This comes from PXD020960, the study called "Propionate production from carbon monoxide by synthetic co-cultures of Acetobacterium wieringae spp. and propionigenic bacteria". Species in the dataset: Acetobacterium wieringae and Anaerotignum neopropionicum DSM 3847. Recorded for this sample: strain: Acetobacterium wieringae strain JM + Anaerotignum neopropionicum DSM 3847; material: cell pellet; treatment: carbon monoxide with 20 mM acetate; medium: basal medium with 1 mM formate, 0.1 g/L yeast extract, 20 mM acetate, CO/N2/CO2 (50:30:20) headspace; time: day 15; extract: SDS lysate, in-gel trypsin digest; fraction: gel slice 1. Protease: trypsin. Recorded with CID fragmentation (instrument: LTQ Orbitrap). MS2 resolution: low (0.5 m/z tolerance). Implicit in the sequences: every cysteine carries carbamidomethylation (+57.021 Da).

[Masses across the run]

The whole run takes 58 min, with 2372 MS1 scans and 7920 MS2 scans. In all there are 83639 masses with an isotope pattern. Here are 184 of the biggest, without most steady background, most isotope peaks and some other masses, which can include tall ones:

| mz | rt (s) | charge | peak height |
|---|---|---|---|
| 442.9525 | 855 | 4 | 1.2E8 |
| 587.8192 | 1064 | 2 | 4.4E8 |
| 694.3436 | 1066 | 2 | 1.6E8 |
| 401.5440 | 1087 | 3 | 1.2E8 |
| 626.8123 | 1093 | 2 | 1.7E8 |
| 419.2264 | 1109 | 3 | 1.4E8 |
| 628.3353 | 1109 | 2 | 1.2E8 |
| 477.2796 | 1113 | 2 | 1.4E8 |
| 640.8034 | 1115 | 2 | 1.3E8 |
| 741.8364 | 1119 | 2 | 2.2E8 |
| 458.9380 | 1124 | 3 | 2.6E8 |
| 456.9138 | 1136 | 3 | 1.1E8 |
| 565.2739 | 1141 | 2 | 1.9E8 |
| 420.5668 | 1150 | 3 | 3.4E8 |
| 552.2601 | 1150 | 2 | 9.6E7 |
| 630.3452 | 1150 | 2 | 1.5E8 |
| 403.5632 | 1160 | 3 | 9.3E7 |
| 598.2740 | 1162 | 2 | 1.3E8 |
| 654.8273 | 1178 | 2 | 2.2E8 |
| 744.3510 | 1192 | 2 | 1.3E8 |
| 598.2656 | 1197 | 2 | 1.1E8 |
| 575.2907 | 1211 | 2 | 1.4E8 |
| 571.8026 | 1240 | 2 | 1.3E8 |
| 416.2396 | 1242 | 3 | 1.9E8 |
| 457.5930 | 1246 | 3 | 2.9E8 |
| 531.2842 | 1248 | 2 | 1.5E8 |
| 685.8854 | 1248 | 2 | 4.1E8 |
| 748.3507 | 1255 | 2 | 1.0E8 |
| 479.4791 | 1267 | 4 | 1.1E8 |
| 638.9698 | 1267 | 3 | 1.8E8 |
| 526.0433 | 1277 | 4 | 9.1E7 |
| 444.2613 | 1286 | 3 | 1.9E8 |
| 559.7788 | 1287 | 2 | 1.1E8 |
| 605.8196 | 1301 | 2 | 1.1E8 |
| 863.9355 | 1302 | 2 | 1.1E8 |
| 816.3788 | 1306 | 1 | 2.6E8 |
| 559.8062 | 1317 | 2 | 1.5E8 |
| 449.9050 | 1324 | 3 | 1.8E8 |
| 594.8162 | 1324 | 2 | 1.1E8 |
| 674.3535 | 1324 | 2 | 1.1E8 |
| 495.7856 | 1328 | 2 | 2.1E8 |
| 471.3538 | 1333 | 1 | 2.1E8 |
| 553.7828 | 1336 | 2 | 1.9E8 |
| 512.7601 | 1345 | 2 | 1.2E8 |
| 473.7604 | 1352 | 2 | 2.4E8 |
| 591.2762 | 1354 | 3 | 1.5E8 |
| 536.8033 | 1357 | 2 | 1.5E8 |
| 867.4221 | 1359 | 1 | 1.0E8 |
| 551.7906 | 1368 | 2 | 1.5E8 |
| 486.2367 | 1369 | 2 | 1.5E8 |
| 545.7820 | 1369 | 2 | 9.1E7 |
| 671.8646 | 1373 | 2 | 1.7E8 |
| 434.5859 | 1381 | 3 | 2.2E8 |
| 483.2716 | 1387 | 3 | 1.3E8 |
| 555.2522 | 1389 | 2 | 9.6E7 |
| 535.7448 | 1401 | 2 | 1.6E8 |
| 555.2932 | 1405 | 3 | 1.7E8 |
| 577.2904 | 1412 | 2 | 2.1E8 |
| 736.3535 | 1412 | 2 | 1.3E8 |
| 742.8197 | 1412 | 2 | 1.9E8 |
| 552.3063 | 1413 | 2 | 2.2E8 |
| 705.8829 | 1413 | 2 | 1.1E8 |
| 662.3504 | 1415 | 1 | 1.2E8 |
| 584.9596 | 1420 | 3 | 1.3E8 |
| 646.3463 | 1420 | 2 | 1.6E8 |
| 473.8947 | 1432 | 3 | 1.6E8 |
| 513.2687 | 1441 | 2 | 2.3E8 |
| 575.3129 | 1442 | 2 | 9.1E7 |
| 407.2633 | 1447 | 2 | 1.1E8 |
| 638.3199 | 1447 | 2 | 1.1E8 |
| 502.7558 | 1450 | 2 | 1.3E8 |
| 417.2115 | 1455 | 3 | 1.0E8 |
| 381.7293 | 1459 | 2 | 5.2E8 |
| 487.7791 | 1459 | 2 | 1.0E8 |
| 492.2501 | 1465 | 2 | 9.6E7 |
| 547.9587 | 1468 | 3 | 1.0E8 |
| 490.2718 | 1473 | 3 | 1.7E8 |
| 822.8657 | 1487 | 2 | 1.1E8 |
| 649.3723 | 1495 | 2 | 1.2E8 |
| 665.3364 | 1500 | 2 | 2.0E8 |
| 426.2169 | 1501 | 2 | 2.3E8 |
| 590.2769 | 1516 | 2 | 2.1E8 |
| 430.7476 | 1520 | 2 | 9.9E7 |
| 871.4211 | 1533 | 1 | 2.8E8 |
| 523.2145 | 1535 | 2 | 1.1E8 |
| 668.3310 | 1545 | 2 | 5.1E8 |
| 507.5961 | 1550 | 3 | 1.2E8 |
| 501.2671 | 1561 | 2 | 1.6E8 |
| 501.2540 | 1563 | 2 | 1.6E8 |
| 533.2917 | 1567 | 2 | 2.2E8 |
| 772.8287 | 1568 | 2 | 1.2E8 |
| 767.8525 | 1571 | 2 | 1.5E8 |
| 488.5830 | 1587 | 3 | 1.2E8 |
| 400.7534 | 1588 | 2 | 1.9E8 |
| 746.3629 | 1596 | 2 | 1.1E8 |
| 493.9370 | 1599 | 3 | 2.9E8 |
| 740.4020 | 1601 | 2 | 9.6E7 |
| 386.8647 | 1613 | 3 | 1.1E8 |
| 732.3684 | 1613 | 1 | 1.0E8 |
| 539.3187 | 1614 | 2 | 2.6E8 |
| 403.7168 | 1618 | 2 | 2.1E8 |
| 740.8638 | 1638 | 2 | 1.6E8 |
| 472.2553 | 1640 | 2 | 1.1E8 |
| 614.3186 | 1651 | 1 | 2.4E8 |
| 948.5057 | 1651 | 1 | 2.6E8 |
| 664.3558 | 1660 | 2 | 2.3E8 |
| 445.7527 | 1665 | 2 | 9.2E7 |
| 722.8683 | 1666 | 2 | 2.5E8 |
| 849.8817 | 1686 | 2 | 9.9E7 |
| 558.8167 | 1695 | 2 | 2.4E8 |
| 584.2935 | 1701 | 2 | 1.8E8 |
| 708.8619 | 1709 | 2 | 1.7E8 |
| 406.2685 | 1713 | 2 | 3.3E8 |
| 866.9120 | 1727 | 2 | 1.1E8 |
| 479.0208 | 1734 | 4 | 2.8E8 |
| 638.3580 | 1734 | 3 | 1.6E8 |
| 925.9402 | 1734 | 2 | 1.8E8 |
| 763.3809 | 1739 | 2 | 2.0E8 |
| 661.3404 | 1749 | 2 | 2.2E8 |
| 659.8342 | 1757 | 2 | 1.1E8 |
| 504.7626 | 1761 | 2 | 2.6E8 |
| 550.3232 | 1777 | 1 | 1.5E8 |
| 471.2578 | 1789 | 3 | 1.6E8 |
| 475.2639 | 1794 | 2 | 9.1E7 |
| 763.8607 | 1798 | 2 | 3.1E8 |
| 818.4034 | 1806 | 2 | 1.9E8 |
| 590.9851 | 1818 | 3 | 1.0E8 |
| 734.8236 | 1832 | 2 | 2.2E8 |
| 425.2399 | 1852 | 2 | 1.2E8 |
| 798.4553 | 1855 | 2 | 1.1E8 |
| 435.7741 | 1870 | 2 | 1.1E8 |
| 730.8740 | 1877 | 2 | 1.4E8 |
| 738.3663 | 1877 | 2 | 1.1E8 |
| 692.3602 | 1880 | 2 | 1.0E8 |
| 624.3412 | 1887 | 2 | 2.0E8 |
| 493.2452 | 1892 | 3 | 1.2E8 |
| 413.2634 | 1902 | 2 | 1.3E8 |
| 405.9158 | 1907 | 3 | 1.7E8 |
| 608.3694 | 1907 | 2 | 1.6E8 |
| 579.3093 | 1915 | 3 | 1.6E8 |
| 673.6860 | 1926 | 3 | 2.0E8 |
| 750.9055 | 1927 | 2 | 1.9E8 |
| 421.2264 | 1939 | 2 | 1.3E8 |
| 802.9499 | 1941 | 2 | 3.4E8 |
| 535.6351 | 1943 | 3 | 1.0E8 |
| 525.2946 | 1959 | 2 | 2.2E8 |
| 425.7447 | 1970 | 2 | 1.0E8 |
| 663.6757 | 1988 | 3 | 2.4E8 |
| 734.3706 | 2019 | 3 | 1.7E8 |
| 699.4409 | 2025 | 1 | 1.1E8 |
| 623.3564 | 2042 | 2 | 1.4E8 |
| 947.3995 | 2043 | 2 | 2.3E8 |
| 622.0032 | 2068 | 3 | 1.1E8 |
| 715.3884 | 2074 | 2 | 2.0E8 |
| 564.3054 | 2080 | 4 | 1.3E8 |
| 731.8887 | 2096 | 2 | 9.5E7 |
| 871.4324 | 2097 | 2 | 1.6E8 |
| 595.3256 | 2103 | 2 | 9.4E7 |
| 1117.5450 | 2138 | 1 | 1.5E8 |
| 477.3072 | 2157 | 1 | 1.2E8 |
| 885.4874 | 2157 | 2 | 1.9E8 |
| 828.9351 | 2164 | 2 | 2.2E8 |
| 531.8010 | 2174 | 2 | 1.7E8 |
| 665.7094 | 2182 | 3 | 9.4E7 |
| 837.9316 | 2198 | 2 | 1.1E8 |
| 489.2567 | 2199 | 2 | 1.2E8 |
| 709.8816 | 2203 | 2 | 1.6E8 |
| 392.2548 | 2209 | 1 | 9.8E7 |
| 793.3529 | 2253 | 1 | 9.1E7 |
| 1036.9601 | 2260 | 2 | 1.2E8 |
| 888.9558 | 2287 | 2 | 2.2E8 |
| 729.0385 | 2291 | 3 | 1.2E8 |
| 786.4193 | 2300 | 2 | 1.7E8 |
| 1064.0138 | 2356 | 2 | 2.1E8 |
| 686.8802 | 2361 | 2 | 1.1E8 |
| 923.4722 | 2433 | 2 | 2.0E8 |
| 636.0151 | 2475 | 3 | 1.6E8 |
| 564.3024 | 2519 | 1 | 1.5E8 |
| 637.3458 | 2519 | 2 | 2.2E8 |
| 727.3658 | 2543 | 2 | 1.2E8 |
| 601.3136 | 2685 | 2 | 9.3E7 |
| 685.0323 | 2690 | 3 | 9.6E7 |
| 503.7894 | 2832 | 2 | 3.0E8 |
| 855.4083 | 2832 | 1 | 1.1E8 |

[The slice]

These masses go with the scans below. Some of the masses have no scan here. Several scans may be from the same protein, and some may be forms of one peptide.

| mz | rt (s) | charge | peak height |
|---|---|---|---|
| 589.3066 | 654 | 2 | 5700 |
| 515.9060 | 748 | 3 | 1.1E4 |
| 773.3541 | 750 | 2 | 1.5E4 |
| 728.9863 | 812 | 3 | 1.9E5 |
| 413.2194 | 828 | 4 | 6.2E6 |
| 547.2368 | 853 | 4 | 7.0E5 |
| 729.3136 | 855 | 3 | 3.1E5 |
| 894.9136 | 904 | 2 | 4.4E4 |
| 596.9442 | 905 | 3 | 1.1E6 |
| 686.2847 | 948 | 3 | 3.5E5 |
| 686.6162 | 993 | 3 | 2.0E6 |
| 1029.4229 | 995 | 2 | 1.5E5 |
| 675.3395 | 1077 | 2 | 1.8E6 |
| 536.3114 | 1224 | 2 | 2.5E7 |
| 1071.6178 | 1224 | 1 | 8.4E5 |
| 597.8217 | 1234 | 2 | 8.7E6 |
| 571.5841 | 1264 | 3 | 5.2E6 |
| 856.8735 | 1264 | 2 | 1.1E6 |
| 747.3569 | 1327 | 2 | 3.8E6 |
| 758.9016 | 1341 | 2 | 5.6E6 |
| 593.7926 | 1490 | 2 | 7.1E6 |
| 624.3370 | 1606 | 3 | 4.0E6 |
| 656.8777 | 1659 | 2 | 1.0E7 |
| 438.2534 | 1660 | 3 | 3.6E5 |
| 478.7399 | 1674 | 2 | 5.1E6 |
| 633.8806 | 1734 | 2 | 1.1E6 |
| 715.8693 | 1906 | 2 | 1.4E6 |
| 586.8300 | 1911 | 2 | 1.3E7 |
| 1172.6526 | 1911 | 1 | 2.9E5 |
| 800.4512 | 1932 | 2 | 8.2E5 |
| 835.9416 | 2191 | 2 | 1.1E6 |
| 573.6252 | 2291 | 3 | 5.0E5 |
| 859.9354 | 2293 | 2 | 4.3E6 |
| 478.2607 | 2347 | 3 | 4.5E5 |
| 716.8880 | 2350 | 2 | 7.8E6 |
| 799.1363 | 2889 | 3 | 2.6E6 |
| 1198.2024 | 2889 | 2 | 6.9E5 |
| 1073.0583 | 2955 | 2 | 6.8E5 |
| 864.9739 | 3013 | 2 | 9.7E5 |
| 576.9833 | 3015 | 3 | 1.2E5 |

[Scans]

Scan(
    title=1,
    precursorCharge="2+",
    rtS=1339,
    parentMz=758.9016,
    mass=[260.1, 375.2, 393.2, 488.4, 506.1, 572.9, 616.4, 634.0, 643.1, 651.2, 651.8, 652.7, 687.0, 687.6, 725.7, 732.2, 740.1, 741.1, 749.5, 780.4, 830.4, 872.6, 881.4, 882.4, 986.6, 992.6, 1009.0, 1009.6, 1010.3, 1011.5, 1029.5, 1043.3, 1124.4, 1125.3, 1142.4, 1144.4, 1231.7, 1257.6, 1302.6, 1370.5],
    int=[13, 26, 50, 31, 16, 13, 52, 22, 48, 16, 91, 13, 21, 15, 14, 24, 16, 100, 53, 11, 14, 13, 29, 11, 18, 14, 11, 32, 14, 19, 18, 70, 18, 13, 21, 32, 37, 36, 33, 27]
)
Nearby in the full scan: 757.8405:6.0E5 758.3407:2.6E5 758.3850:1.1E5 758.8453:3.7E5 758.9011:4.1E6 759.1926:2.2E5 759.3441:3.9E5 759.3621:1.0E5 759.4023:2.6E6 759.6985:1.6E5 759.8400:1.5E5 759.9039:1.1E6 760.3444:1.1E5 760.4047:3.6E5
Candidate sequences:
* TIASTGNNAAQLDIK (99%)
Source protein: Pyridine nucleotide-disulfide oxidoreductase (FXB42_05925, A0A5D0WR22, Acetobacterium wieringae)
Fragment ions: 260.1 = y2 | 375.2 = y3 | 488.4 = y4 | 572.9 = y11^2+ | 616.4 = y5 | 651.8 = y13^2+ | 687.6 = y6 | 749.5 = prec-H2O^2+ | 830.4 = b9 | 872.6 = y8 | 986.6 = y9 | 1011.5 = b11-H2O | 1029.5 = b11 | 1043.3 = y10 | 1142.4 = b12 | 1144.4 = y11 | 1231.7 = y12 | 1257.6 = b13 | 1302.6 = y13 | 1370.5 = b14

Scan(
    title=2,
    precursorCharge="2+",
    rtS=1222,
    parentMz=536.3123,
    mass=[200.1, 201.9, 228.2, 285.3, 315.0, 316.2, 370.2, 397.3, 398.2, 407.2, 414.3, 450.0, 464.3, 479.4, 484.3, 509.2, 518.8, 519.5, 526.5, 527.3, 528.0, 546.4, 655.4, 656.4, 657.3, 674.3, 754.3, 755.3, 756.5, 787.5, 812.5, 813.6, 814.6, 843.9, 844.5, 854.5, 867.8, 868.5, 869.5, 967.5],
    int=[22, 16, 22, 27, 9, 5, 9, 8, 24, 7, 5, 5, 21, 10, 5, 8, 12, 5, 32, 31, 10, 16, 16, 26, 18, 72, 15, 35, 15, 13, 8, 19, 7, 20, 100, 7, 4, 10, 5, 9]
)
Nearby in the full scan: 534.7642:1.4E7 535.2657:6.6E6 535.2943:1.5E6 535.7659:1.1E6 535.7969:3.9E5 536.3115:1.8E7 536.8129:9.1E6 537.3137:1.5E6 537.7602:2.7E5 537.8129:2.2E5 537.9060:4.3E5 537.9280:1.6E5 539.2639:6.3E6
Candidate sequences:
* NLGIQGTAVAK (99%)
Source protein: Pyridine nucleotide-disulfide oxidoreductase (FXB42_05925, A0A5D0WR22, Acetobacterium wieringae)
Fragment ions: 200.1 = a2 or y2-H2O | 228.2 = b2 | 285.3 = b3 | 370.2 = a4 or y4-H2O | 398.2 = b4 | 479.4 = y10^2+ | 526.5 = b5 | 546.4 = y6 | 656.4 = y7-H2O or a7 | 674.3 = y7 | 755.3 = b8 | 756.5 = b8 isotope | 787.5 = y8 | 844.5 = y9 | 854.5 = b9

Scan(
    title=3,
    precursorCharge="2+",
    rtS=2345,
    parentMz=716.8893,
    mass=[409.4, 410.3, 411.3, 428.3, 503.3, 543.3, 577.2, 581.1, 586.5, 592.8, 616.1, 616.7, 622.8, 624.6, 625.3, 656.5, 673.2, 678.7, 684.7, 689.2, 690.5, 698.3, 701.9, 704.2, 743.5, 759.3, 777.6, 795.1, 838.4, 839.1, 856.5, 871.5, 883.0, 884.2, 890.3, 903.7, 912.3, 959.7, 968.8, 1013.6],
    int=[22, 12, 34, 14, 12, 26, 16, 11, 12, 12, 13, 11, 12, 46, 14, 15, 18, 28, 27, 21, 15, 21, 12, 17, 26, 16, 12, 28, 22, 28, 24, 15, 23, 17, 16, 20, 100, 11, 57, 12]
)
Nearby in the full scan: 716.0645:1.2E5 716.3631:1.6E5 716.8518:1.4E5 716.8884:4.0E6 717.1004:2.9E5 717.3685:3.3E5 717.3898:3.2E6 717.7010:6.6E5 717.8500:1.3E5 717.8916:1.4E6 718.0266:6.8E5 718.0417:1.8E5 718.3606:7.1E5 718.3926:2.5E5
Candidate sequences:
* NFSEVISIDPIAK (99%)
Source protein: Pyridine nucleotide-disulfide oxidoreductase (FXB42_05925, A0A5D0WR22, Acetobacterium wieringae)
Fragment ions: 411.3 = y4-NH3 | 428.3 = y4 | 543.3 = y5 | 577.2 = b5 | 586.5 = y11^2+ | 656.5 = y6 | 673.2 = b6-NH3 | 743.5 = y7 | 759.3 = b7-H2O | 856.5 = y8 | 890.3 = b8

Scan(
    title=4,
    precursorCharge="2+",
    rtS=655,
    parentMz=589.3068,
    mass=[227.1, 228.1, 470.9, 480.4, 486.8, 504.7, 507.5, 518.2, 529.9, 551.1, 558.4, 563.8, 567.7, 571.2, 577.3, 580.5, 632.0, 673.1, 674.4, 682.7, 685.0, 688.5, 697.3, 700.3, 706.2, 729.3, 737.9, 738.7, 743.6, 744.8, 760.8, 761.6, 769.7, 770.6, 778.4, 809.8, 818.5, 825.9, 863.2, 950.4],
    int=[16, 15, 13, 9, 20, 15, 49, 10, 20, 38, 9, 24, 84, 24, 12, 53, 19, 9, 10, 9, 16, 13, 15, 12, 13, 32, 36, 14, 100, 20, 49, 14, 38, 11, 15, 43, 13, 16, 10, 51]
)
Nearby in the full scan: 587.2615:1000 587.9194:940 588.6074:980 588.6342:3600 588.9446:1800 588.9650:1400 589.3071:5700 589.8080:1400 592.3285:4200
Candidate sequences:
* VQSVEASGTATK (90%)
Source protein: Dihydrolipoyl dehydrogenase (pdhD, A0A136WCX7, Anaerotignum neopropionicum)
Fragment ions: 580.5 = prec-H2O^2+ | 863.2 = y9 | 950.4 = y10

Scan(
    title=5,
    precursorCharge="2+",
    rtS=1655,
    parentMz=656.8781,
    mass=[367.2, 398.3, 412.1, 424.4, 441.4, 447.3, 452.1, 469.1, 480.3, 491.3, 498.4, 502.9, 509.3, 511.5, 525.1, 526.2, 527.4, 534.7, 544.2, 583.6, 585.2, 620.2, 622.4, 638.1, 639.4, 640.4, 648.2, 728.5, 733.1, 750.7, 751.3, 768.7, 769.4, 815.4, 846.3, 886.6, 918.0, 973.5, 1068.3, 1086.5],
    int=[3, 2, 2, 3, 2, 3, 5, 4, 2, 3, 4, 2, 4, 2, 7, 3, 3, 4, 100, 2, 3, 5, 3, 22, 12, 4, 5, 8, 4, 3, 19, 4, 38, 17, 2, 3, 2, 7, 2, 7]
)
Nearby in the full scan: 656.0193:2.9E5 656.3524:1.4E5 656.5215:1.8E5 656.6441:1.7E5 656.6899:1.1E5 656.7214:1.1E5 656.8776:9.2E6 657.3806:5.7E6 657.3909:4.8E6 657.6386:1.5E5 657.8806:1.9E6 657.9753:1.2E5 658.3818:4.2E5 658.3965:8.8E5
Candidate sequences:
* IIISASAIPGNEK (99%)
Source protein: Ribonuclease J (rnjA, A0A136WBH1, Anaerotignum neopropionicum)
Fragment ions: 447.3 = y4 | 480.3 = b5-H2O | 498.4 = b5 | 544.2 = y5 | 585.2 = b6 | 638.1 = b7-H2O | 639.4 = y6-H2O | 728.5 = y7 | 751.3 = b8-H2O | 769.4 = b8 | 815.4 = y8 | 886.6 = y9 | 973.5 = y10 | 1086.5 = y11

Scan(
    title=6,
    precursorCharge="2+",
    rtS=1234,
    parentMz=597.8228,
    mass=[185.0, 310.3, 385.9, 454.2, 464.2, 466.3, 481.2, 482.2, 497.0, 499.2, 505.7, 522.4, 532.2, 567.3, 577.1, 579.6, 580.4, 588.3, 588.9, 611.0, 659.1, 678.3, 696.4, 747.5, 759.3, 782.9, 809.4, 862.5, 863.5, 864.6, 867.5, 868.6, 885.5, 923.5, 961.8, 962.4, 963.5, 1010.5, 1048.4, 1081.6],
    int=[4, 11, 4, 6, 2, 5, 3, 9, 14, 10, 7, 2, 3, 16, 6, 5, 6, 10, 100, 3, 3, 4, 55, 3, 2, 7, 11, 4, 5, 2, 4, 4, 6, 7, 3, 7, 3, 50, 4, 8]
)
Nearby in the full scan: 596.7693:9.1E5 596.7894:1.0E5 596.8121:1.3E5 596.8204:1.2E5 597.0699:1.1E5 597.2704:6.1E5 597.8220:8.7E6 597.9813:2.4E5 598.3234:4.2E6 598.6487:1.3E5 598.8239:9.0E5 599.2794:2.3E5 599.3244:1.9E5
Candidate sequences:
* IASNIETGVYK (99%)
Source protein: Pyridine nucleotide-disulfide oxidoreductase (FXB42_05925, A0A5D0WR22, Acetobacterium wieringae)
Fragment ions: 310.3 = y2 | 466.3 = y4 | 481.2 = b5-H2O | 482.2 = b5-NH3 | 497.0 = y9-H2O^2+ | 499.2 = b5 | 505.7 = y9^2+ | 567.3 = y5 | 588.9 = prec-H2O^2+ | 678.3 = y6-H2O | 696.4 = y6 | 809.4 = y7 | 867.5 = b9-H2O | 885.5 = b9 | 923.5 = y8 | 1010.5 = y9 | 1048.4 = b10 | 1081.6 = y10

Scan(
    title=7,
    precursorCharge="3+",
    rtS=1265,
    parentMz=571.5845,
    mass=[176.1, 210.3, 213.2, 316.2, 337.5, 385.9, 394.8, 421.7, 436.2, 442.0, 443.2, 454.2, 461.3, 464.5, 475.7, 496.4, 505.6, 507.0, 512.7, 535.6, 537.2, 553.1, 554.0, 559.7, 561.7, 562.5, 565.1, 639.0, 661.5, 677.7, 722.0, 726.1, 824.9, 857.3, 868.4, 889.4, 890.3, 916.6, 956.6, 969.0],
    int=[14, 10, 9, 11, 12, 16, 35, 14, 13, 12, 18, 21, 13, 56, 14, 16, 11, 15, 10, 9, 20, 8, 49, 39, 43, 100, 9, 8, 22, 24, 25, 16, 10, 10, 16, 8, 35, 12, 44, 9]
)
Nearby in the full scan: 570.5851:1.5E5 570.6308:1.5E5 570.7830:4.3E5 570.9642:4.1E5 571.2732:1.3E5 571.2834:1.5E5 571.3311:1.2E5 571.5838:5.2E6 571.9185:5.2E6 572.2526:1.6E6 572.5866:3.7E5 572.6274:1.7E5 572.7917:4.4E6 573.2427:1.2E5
Candidate sequences:
* NHQTDEVYTESFDK (90%)
Source protein: Pyridine nucleotide-disulfide oxidoreductase (FXB42_05925, A0A5D0WR22, Acetobacterium wieringae)
Fragment ions: 496.4 = y4 | 559.7 = y9^2+ | 726.1 = y6 or b12^2+ | 889.4 = y7

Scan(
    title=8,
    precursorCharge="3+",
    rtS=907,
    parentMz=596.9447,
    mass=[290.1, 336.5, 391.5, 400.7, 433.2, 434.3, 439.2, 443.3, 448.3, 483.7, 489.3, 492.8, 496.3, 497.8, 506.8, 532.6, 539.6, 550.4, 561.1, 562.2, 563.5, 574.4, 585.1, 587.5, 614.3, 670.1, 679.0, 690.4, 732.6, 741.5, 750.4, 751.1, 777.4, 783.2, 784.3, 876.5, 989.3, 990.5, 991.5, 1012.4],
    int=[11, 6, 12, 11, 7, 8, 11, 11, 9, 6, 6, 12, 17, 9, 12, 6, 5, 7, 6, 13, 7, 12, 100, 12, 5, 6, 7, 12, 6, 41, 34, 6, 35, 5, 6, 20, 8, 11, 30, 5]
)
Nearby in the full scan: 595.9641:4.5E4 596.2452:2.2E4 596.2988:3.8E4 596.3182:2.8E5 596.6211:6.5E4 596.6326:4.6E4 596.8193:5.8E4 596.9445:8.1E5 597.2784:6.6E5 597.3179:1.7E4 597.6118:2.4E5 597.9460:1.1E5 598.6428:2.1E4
Candidate sequences:
* CETNGHTLVSQETQGK (99%)
Source protein: Pyridine nucleotide-disulfide oxidoreductase (FXB42_05925, A0A5D0WR22, Acetobacterium wieringae)
Fragment ions: 290.1 = b2 | 400.7 = b7^2+ | 433.2 = y4 | 439.2 = y8^2+ | 448.3 = b8-H2O^2+ | 497.8 = b9-H2O^2+ | 506.8 = b9^2+ | 550.4 = b10^2+ | 562.2 = b5 or y5 | 679.0 = b12^2+ | 690.4 = y6 | 741.5 = y14-H2O^2+ | 750.4 = y14^2+ | 777.4 = y7 | 784.3 = b14-H2O^2+ | 876.5 = y8 | 1012.4 = b9

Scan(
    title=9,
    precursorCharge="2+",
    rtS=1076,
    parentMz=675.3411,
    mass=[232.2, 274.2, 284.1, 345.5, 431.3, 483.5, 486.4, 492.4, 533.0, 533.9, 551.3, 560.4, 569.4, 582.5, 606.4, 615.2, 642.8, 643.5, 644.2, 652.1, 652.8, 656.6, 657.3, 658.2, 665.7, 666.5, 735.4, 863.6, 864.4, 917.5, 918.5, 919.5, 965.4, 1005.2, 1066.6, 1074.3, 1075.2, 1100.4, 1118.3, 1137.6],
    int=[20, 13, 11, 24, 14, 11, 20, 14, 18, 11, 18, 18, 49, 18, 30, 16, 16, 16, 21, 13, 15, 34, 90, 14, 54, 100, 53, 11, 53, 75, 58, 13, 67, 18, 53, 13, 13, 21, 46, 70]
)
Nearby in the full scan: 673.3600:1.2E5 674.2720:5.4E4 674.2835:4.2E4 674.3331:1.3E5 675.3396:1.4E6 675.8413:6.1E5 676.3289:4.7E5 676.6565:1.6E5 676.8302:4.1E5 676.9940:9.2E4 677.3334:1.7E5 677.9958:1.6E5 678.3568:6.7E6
Candidate sequences:
* VIATTEENM[Oxidation]IGR (99%)
Source protein: Carbohydrate diacid regulator (cdaR, A0A136WBU8, Anaerotignum neopropionicum)
Fragment ions: 232.2 = y2 | 284.1 = b3 | 345.5 = y3 | 483.5 = y8^2+ | 486.4 = b5 | 492.4 = y4 | 560.4 = y10-H2O^2+ | 569.4 = y10^2+ | 606.4 = y5 | 615.2 = b6 | 666.5 = prec-H2O^2+ | 735.4 = y6 | 864.4 = y7 | 965.4 = y8 | 1066.6 = y9 | 1118.3 = b10 | 1137.6 = y10

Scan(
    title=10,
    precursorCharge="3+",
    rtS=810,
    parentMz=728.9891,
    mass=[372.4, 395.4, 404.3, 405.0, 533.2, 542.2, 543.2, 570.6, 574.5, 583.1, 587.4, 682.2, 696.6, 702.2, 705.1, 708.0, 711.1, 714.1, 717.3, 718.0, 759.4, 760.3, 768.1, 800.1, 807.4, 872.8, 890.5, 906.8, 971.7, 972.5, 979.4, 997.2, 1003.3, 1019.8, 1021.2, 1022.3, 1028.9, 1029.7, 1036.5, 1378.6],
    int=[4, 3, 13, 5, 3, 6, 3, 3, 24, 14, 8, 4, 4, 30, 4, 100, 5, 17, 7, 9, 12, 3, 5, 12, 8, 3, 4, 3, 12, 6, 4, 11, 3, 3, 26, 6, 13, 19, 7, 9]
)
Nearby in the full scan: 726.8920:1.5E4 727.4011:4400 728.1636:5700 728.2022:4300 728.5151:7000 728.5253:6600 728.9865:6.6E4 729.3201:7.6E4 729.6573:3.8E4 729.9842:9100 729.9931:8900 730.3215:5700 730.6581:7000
Candidate sequences:
* KDGNGDGDFDQGGDGSQM[Oxidation]IKK (99%)
Source protein: Pyridine nucleotide-disulfide oxidoreductase (FXB42_05925, A0A5D0WR22, Acetobacterium wieringae)
Fragment ions: 404.3 = y7^2+ | 583.1 = y11^2+ | 587.4 = b6 | 705.1 = y13-H2O^2+ | 714.1 = y13^2+ | 718.0 = b15^2+ | 759.4 = b8 | 760.3 = b8 isotope | 800.1 = y15^2+ | 807.4 = y7 | 890.5 = b18-H2O^2+ | 971.7 = y19^2+ | 979.4 = y9 | 1003.3 = b10-H2O | 1028.9 = y20^2+ | 1036.5 = y10 | 1378.6 = b14

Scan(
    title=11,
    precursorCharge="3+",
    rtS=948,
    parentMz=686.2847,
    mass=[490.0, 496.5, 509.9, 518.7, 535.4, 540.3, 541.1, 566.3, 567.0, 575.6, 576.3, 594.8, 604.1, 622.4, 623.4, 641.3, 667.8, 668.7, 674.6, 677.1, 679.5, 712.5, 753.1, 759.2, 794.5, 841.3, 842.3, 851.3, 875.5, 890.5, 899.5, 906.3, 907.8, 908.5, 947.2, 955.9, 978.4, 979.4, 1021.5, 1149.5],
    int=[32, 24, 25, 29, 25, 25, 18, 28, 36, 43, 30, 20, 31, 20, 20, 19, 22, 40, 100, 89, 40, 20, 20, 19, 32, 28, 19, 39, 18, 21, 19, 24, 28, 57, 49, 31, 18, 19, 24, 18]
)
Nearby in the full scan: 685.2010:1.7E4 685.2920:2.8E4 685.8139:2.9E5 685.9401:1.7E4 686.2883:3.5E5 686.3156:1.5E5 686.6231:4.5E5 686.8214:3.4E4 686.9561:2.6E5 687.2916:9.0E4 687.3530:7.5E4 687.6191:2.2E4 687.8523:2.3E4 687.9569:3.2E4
Relative to scan 10, this peptide measures about 128.11 Da lighter. Shared peaks include that scan's b8. Moved by the same mass, divided by the ion's charge: that scan's y7 to 679.5 (y6 here), y9 to 851.3 (y8 here), y10 to 908.5 (y9 here), y19^2+ to 907.8 (y18^2+ here).
Candidate sequences:
* KDGNGDGDFDQGGDGSQM[Oxidation]IK (90%)
Source protein: Pyridine nucleotide-disulfide oxidoreductase (FXB42_05925, A0A5D0WR22, Acetobacterium wieringae)
Fragment ions: 535.4 = y4 | 566.3 = b11-H2O^2+ | 575.6 = b11^2+ | 576.3 = y11^2+ | 604.1 = b12^2+ | 622.4 = y5 | 679.5 = y6 | 753.1 = b16-H2O^2+ | 759.2 = b8 | 794.5 = y7 | 851.3 = y8 | 890.5 = y9-H2O or b18-H2O^2+ | 899.5 = b18^2+ | 906.3 = b9 | 907.8 = y18^2+ | 908.5 = y9 | 955.9 = b19^2+ | 1021.5 = b10 | 1149.5 = b11

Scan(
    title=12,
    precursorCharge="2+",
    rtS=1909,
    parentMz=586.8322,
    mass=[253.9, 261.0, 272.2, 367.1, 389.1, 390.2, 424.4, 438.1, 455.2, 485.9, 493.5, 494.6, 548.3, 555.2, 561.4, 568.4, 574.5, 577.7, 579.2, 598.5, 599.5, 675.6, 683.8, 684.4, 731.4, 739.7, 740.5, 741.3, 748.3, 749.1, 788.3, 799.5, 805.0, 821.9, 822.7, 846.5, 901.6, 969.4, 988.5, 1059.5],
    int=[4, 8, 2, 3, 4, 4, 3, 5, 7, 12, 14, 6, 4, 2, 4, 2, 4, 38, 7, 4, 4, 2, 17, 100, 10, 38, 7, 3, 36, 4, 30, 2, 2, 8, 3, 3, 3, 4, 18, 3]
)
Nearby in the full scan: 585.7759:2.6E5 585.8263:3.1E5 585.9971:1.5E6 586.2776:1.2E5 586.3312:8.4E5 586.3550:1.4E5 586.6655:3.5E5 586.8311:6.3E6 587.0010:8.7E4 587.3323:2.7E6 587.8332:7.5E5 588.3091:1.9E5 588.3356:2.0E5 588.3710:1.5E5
Candidate sequences:
* IASLGGLDEIGK (99%)
Source protein: Ribonuclease J (rnjA, A0A136WBH1, Anaerotignum neopropionicum)
Fragment ions: 272.2 = b3 | 367.1 = b4-H2O | 424.4 = b5-H2O | 485.9 = y10-H2O^2+ | 561.4 = y5 | 577.7 = prec-H2O^2+ | 731.4 = y7 | 788.3 = y8 | 901.6 = y9 | 969.4 = b10 | 988.5 = y10 | 1059.5 = y11

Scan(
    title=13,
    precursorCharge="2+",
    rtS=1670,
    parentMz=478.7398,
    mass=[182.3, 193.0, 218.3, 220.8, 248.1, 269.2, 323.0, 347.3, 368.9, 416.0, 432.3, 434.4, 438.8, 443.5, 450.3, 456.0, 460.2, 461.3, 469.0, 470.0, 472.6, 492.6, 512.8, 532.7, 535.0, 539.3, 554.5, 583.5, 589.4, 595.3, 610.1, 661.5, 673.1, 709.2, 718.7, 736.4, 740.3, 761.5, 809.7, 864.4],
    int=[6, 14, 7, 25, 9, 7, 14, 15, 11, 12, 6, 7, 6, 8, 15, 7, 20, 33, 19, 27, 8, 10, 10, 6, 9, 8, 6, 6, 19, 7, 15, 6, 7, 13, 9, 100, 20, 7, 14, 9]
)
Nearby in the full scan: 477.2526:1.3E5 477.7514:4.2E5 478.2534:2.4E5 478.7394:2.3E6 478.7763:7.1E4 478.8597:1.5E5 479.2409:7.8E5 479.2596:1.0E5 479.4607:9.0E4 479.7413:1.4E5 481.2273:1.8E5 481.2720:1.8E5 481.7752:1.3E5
Candidate sequences:
* GYFEIAEK (98%)
Source protein: Small ribosomal subunit protein uS4 (rpsD, A0A1F2PLW5, Acetobacterium wieringae)
Fragment ions: 193.0 = a2 | 220.8 = b2 | 347.3 = y3 | 368.9 = y6^2+ | 450.3 = y7^2+ | 460.2 = y4 | 470.0 = prec-H2O^2+ | 589.4 = y5 | 610.1 = b5 | 736.4 = y6

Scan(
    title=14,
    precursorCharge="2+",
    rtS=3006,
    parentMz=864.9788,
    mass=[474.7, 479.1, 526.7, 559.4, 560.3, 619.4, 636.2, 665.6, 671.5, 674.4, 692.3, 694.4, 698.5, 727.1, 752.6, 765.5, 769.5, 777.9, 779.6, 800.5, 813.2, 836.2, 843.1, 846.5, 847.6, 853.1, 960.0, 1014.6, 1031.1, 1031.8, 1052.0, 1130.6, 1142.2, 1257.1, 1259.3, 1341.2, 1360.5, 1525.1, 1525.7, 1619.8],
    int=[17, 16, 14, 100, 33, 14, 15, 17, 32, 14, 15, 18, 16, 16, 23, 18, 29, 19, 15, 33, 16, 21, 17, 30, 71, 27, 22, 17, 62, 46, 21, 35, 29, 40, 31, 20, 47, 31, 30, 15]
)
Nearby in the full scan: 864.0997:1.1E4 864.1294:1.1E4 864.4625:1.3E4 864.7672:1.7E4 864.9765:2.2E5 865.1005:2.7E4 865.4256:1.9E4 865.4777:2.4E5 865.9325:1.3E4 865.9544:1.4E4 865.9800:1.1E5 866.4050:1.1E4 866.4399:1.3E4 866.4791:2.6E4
Candidate sequences:
* VLGVTEVANSLEEAIGK (99%)
Source protein: Phosphoribosylamine--glycine ligase (purD, A0A136WD01, Anaerotignum neopropionicum)
Fragment ions: 698.5 = b7 | 769.5 = b8 | 846.5 = y8 | 1031.1 = y10 | 1130.6 = y11 | 1259.3 = y12 | 1360.5 = y13 | 1525.7 = b15

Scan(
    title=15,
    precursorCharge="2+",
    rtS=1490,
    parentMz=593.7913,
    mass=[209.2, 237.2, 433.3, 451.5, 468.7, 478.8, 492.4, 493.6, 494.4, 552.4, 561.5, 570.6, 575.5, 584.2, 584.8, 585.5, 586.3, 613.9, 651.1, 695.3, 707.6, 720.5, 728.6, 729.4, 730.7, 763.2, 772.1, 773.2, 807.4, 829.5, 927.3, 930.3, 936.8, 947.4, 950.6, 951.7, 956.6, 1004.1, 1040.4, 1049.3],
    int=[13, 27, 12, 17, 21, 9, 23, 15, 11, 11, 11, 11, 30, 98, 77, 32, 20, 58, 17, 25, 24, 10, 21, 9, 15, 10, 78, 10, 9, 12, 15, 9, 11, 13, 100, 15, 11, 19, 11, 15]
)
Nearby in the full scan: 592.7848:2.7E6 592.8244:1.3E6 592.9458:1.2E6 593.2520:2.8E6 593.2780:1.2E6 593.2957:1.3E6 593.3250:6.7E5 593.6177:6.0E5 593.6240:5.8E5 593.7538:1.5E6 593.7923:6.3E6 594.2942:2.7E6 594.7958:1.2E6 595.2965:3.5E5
Candidate sequences:
* HVDDLDTMIK (99%)
Source protein: Pyridine nucleotide-disulfide oxidoreductase (FXB42_05925, A0A5D0WR22, Acetobacterium wieringae)
Fragment ions: 209.2 = a2 | 237.2 = b2 | 492.4 = y4 | 584.8 = prec-H2O^2+ | 695.3 = b6 | 720.5 = y6 | 927.3 = b8 | 950.6 = y8 | 951.7 = y8 isotope | 1040.4 = b9 | 1049.3 = y9

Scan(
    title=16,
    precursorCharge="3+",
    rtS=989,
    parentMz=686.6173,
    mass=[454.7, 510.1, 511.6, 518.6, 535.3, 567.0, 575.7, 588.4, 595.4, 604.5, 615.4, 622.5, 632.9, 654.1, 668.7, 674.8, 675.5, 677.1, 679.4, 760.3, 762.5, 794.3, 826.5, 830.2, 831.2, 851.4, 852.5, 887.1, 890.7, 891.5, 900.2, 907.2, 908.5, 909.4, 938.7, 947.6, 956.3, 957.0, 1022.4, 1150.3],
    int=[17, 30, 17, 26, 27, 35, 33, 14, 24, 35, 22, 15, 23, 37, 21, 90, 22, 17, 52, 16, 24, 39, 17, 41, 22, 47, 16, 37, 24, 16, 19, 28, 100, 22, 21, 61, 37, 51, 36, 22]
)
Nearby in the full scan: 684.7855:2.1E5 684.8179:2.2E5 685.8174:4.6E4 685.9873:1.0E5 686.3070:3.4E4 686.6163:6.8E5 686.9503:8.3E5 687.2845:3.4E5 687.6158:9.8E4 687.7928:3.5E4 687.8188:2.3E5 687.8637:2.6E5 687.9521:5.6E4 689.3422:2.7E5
Compared with scan 11, the neutral mass is about 1.00 Da heavier. Shared peaks include scan 11's b11^2+, b12^2+, b19^2+, y4, y6, y7, y8 and y9.
Candidate sequences:
* KDGN[Deamidated]GDGDFDQGGDGSQM[Oxidation]IK (90%)
Source protein: Pyridine nucleotide-disulfide oxidoreductase (FXB42_05925, A0A5D0WR22, Acetobacterium wieringae)
Fragment ions: 454.7 = b9^2+ or y9^2+ | 511.6 = b10^2+ | 518.6 = y10^2+ | 535.3 = y4 | 575.7 = b11^2+ | 588.4 = b6 | 595.4 = b12-H2O^2+ | 604.5 = b12^2+ | 632.9 = b13^2+ | 679.4 = y6 | 760.3 = b8 | 762.5 = b16^2+ | 794.3 = y7 | 826.5 = b17^2+ | 851.4 = y8 | 852.5 = y8 isotope | 900.2 = b18^2+ | 908.5 = y9 | 909.4 = y9 isotope | 947.6 = b19-H2O^2+ | 956.3 = b19^2+ | 1022.4 = b10

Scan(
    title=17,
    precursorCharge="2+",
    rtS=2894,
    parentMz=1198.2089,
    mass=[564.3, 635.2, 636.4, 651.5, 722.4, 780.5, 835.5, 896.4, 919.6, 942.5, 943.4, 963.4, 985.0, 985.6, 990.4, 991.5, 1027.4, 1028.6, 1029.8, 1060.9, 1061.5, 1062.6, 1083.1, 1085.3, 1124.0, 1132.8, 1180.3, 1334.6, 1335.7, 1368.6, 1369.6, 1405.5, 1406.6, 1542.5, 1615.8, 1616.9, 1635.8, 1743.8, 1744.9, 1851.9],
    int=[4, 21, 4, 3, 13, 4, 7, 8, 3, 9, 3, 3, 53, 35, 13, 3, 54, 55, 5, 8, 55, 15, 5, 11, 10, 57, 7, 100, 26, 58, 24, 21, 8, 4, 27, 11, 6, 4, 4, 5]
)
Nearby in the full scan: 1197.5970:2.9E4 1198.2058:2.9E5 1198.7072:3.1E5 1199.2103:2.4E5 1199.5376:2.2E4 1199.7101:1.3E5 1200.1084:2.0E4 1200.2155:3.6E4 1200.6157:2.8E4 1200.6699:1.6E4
Candidate sequences:
* LILSPGAKPIAPPIPGLSEAQNVL (99%)
Source protein: Pyridine nucleotide-disulfide oxidoreductase (FXB42_05925, A0A5D0WR22, Acetobacterium wieringae)
Fragment ions: 635.2 = b7-NH3 | 985.0 = y20^2+ | 990.4 = b10 | 991.5 = b10 isotope | 1027.4 = y10 | 1028.6 = y21^2+ | 1061.5 = b11 | 1062.6 = b11 isotope | 1083.1 = b22^2+ | 1085.3 = y22^2+ | 1124.0 = b23-NH3^2+ or b23-H2O^2+ | 1132.8 = b23^2+ or y23-H2O^2+ | 1334.6 = y13 | 1335.7 = y13 isotope | 1368.6 = b14 | 1369.6 = b14 isotope | 1405.5 = y14 | 1406.6 = y14 isotope | 1615.8 = y16 | 1616.9 = y16 isotope | 1635.8 = b17 | 1743.8 = y17 | 1744.9 = y17 isotope | 1851.9 = b19

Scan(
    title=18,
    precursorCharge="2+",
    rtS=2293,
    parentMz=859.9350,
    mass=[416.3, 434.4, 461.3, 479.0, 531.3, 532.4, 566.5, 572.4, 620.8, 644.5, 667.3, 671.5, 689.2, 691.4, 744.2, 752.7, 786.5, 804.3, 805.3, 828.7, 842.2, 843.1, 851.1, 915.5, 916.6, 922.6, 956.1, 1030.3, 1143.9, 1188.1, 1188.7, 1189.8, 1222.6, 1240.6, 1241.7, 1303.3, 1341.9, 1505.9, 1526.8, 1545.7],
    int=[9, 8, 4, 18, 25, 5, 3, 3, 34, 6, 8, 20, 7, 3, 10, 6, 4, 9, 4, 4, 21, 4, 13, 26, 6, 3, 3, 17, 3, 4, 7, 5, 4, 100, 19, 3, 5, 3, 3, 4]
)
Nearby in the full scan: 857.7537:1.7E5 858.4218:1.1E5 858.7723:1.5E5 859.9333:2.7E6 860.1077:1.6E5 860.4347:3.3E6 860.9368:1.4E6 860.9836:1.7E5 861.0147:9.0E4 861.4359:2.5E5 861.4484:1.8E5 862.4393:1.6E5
Candidate sequences:
* VDYTPLDGDVIDLQR (99%)
Source protein: Ribonuclease J (rnjA, A0A136WBH1, Anaerotignum neopropionicum)
Fragment ions: 416.3 = y3 | 461.3 = b4-H2O | 479.0 = b4 | 531.3 = y4 | 532.4 = y4 isotope | 572.4 = y10^2+ | 620.8 = y11^2+ | 644.5 = y5 | 671.5 = b6-H2O or y12^2+ | 689.2 = b6 | 786.5 = b7-H2O | 804.3 = b7 | 805.3 = b7 isotope | 851.1 = prec-H2O^2+ | 915.5 = y8 | 916.6 = y8 isotope | 1030.3 = y9 | 1188.7 = b11 | 1189.8 = b11 isotope | 1222.6 = y11-H2O | 1240.6 = y11 | 1241.7 = y11 isotope | 1526.8 = b14-H2O

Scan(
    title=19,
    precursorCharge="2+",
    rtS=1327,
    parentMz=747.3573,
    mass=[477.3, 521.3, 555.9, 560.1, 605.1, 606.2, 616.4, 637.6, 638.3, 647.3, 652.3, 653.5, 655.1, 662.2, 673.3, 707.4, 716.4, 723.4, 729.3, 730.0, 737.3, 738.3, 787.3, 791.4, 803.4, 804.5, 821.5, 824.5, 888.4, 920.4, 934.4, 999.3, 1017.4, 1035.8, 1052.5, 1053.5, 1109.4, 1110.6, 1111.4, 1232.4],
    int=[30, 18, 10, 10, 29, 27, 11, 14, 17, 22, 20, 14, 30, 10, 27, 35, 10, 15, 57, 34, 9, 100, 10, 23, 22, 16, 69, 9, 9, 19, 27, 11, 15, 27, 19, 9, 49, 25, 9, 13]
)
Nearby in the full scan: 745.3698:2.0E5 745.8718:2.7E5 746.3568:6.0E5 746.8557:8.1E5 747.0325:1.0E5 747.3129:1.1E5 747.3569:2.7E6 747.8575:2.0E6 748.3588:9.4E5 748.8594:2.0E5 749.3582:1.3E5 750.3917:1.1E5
Candidate sequences:
* SIEETLNTETNSR (99%)
Source protein: Carbohydrate diacid regulator (cdaR, A0A136WBU8, Anaerotignum neopropionicum)
Fragment ions: 477.3 = y4 | 647.3 = y11^2+ | 673.3 = b6 | 707.4 = y6 | 738.3 = prec-H2O^2+ | 787.3 = b7 | 803.4 = y7-H2O | 821.5 = y7 | 888.4 = b8 | 934.4 = y8 | 1017.4 = b9

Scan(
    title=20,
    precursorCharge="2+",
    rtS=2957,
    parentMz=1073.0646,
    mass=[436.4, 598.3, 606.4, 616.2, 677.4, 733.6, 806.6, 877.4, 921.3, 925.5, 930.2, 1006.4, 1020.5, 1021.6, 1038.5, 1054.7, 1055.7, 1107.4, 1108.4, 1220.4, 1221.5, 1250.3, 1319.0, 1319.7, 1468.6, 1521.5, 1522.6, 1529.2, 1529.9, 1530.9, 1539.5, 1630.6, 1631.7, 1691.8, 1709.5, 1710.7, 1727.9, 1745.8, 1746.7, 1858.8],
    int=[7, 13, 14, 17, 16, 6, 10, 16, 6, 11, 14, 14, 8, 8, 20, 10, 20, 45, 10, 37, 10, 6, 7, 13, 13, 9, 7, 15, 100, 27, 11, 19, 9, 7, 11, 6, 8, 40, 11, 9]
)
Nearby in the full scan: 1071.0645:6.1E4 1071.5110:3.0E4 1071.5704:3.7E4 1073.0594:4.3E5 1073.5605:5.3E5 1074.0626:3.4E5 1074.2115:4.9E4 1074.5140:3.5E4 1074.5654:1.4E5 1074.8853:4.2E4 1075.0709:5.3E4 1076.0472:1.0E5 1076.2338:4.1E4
Candidate sequences: no peptide assigned

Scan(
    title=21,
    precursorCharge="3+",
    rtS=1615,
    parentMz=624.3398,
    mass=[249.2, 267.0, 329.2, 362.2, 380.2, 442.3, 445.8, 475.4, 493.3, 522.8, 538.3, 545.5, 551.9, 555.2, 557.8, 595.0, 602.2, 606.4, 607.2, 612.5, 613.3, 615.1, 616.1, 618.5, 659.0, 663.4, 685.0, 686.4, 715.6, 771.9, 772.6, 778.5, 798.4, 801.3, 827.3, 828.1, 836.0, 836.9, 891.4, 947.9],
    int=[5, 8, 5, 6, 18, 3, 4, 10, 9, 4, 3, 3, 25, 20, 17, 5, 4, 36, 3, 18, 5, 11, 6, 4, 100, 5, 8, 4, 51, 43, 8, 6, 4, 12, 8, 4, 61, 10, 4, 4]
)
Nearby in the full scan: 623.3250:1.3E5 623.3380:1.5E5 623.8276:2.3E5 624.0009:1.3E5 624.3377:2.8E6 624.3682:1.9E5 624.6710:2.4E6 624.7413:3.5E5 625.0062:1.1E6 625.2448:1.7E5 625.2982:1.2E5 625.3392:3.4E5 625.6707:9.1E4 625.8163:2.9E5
Candidate sequences:
* SLQILGAQAVGQDGTEKR (90%)
Source protein: Pyridine nucleotide-disulfide oxidoreductase (FXB42_05925, A0A5D0WR22, Acetobacterium wieringae)
Fragment ions: 329.2 = b3 | 442.3 = b4 | 445.8 = y8^2+ | 538.3 = b5-NH3 | 551.9 = y16-H2O^3+ | 555.2 = b5 | 557.8 = y16^3+ | 595.0 = y11^2+ | 612.5 = b6 | 618.5 = prec-H2O^3+ | 659.0 = y13^2+ | 715.6 = y14^2+ | 771.9 = y15^2+ | 836.0 = y16^2+

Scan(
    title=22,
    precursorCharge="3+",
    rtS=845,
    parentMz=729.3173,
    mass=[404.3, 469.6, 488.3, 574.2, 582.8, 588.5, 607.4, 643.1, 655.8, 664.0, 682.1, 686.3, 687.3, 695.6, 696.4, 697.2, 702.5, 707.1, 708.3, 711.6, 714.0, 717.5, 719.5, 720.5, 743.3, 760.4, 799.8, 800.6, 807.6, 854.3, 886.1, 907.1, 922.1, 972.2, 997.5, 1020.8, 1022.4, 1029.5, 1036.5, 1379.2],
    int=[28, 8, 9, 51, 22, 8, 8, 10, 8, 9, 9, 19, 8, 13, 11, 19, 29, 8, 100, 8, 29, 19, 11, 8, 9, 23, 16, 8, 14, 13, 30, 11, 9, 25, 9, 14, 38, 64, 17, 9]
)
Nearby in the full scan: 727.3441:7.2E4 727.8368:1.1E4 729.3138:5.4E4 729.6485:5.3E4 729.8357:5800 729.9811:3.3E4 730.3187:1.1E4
Relative to scan 10, this peptide measures about 0.98 Da heavier. Recurring here: scan 10's y7, y7^2+, y10, y11^2+, y13^2+, y15^2+ and y19^2+.
Candidate sequences:
* KDGN[Deamidated]GDGDFDQGGDGSQM[Oxidation]IKK (95%)
Source protein: Pyridine nucleotide-disulfide oxidoreductase (FXB42_05925, A0A5D0WR22, Acetobacterium wieringae)
Fragment ions: 404.3 = y7^2+ | 574.2 = y11-H2O^2+ or y11-NH3^2+ | 582.8 = y11^2+ | 588.5 = b6 | 714.0 = y13^2+ | 743.3 = b8-NH3 | 760.4 = b8 | 799.8 = y15^2+ | 807.6 = y7 | 886.1 = y17^2+ | 972.2 = y19^2+ | 1020.8 = b20^2+ or y20-H2O^2+ | 1022.4 = b10 | 1029.5 = y20^2+ | 1036.5 = y10

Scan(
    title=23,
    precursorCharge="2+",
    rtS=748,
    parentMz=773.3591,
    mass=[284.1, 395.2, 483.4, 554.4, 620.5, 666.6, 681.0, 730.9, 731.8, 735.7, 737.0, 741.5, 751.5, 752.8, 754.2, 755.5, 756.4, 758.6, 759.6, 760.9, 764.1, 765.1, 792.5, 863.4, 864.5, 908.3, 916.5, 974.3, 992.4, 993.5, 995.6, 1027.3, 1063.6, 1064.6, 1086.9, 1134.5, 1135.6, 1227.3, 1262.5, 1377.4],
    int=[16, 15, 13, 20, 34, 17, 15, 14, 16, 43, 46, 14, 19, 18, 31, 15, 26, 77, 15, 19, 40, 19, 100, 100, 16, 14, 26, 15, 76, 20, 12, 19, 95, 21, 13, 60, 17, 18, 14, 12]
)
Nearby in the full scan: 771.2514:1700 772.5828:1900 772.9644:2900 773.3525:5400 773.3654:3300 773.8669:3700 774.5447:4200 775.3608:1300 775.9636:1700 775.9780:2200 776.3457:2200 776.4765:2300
Candidate sequences:
* PADQAAEAGDTAEATK (99%)
Source protein: Purine-binding protein (CLNEO_05690, A0A136WJ53, Anaerotignum neopropionicum)
Fragment ions: 284.1 = b3 | 395.2 = b4-NH3 | 483.4 = b5 | 554.4 = b6 | 620.5 = y6 | 735.7 = y7 | 754.2 = b8 | 764.1 = prec-H2O^2+ | 792.5 = y8 | 863.4 = y9 | 864.5 = y9 isotope | 908.3 = b10-H2O | 992.4 = y10 | 993.5 = y10 isotope | 1027.3 = b11 | 1063.6 = y11 | 1064.6 = y11 isotope | 1134.5 = y12 | 1135.6 = y12 isotope | 1227.3 = b13 | 1262.5 = y13 | 1377.4 = y14

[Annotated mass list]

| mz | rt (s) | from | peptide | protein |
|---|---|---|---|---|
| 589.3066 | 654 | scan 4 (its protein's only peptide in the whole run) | VQSVEASGTATK | pdhD (rests on one peptide) |
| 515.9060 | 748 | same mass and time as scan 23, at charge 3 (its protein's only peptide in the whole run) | PADQAAEAGDTAEATK | Purine-binding protein (A0A136WJ53) (rests on one peptide) |
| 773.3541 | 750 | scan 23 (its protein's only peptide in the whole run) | PADQAAEAGDTAEATK | Purine-binding protein (A0A136WJ53) (rests on one peptide) |
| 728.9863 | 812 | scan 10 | KDGNGDGDFDQGGDGSQM[Oxidation]IKK | Pyridine nucleotide-disulfide oxidoreductase (A0A5D0WR22) |
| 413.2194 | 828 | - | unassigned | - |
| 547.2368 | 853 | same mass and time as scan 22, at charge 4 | KDGN[Deamidated]GDGDFDQGGDGSQM[Oxidation]IKK | Pyridine nucleotide-disulfide oxidoreductase (A0A5D0WR22) |
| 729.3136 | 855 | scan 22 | KDGN[Deamidated]GDGDFDQGGDGSQM[Oxidation]IKK | Pyridine nucleotide-disulfide oxidoreductase (A0A5D0WR22) |
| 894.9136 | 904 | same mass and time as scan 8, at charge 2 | CETNGHTLVSQETQGK | Pyridine nucleotide-disulfide oxidoreductase (A0A5D0WR22) |
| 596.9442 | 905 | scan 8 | CETNGHTLVSQETQGK | Pyridine nucleotide-disulfide oxidoreductase (A0A5D0WR22) |
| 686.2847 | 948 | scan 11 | KDGNGDGDFDQGGDGSQM[Oxidation]IK | Pyridine nucleotide-disulfide oxidoreductase (A0A5D0WR22) |
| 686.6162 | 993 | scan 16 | KDGN[Deamidated]GDGDFDQGGDGSQM[Oxidation]IK | Pyridine nucleotide-disulfide oxidoreductase (A0A5D0WR22) |
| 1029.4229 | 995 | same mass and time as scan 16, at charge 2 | KDGN[Deamidated]GDGDFDQGGDGSQM[Oxidation]IK | Pyridine nucleotide-disulfide oxidoreductase (A0A5D0WR22) |
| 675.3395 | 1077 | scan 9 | VIATTEENM[Oxidation]IGR | cdaR |
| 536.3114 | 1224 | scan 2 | NLGIQGTAVAK | Pyridine nucleotide-disulfide oxidoreductase (A0A5D0WR22) |
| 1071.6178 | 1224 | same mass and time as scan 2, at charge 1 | NLGIQGTAVAK | Pyridine nucleotide-disulfide oxidoreductase (A0A5D0WR22) |
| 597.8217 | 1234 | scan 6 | IASNIETGVYK | Pyridine nucleotide-disulfide oxidoreductase (A0A5D0WR22) |
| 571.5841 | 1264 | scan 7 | NHQTDEVYTESFDK | Pyridine nucleotide-disulfide oxidoreductase (A0A5D0WR22) |
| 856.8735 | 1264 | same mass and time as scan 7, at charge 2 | NHQTDEVYTESFDK | Pyridine nucleotide-disulfide oxidoreductase (A0A5D0WR22) |
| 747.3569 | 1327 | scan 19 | SIEETLNTETNSR | cdaR |
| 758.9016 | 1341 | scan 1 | TIASTGNNAAQLDIK | Pyridine nucleotide-disulfide oxidoreductase (A0A5D0WR22) |
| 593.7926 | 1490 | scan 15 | HVDDLDTMIK | Pyridine nucleotide-disulfide oxidoreductase (A0A5D0WR22) |
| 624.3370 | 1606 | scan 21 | SLQILGAQAVGQDGTEKR | Pyridine nucleotide-disulfide oxidoreductase (A0A5D0WR22) |
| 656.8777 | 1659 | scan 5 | IIISASAIPGNEK | rnjA |
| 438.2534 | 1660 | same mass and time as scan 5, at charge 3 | IIISASAIPGNEK | rnjA |
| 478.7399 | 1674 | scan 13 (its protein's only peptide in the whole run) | GYFEIAEK | rpsD (rests on one peptide) |
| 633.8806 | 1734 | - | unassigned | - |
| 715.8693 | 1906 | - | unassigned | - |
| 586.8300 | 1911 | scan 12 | IASLGGLDEIGK | rnjA |
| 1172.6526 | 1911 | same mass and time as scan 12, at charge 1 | IASLGGLDEIGK | rnjA |
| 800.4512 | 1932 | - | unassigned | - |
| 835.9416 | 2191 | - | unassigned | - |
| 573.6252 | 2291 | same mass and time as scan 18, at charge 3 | VDYTPLDGDVIDLQR | rnjA |
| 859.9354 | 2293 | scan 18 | VDYTPLDGDVIDLQR | rnjA |
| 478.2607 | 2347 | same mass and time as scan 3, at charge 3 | NFSEVISIDPIAK | Pyridine nucleotide-disulfide oxidoreductase (A0A5D0WR22) |
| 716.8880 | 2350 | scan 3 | NFSEVISIDPIAK | Pyridine nucleotide-disulfide oxidoreductase (A0A5D0WR22) |
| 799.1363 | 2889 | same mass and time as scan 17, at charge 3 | LILSPGAKPIAPPIPGLSEAQNVL | Pyridine nucleotide-disulfide oxidoreductase (A0A5D0WR22) |
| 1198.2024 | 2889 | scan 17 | LILSPGAKPIAPPIPGLSEAQNVL | Pyridine nucleotide-disulfide oxidoreductase (A0A5D0WR22) |
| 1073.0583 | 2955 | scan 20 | unassigned | - |
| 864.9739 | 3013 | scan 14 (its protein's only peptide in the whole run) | VLGVTEVANSLEEAIGK | purD (rests on one peptide) |
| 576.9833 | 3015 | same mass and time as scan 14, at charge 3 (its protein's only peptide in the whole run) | VLGVTEVANSLEEAIGK | purD (rests on one peptide) |

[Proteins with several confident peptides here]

- Scans 1, 2, 3, 6, 7, 8, 10, 11, 15, 16, 17, 21 and 22: 11 peptides of Pyridine nucleotide-disulfide oxidoreductase (FXB42_05925, A0A5D0WR22, Acetobacterium wieringae). These scans cover residues 77-89, 95-132, 329-339, 344-358, 392-409, 450-460, 573-593, 639-654 and 773-782 of its 833 residues.
- Scans 5, 12 and 18: 3 peptides of Ribonuclease J (rnjA, A0A136WBH1, Anaerotignum neopropionicum). These scans cover residues 14-25, 170-184 and 332-344 of its 560 residues.
- Scans 9 and 19: 2 peptides of Carbohydrate diacid regulator (cdaR, A0A136WBU8, Anaerotignum neopropionicum). These scans cover residues 31-42 and 203-215 of its 363 residues.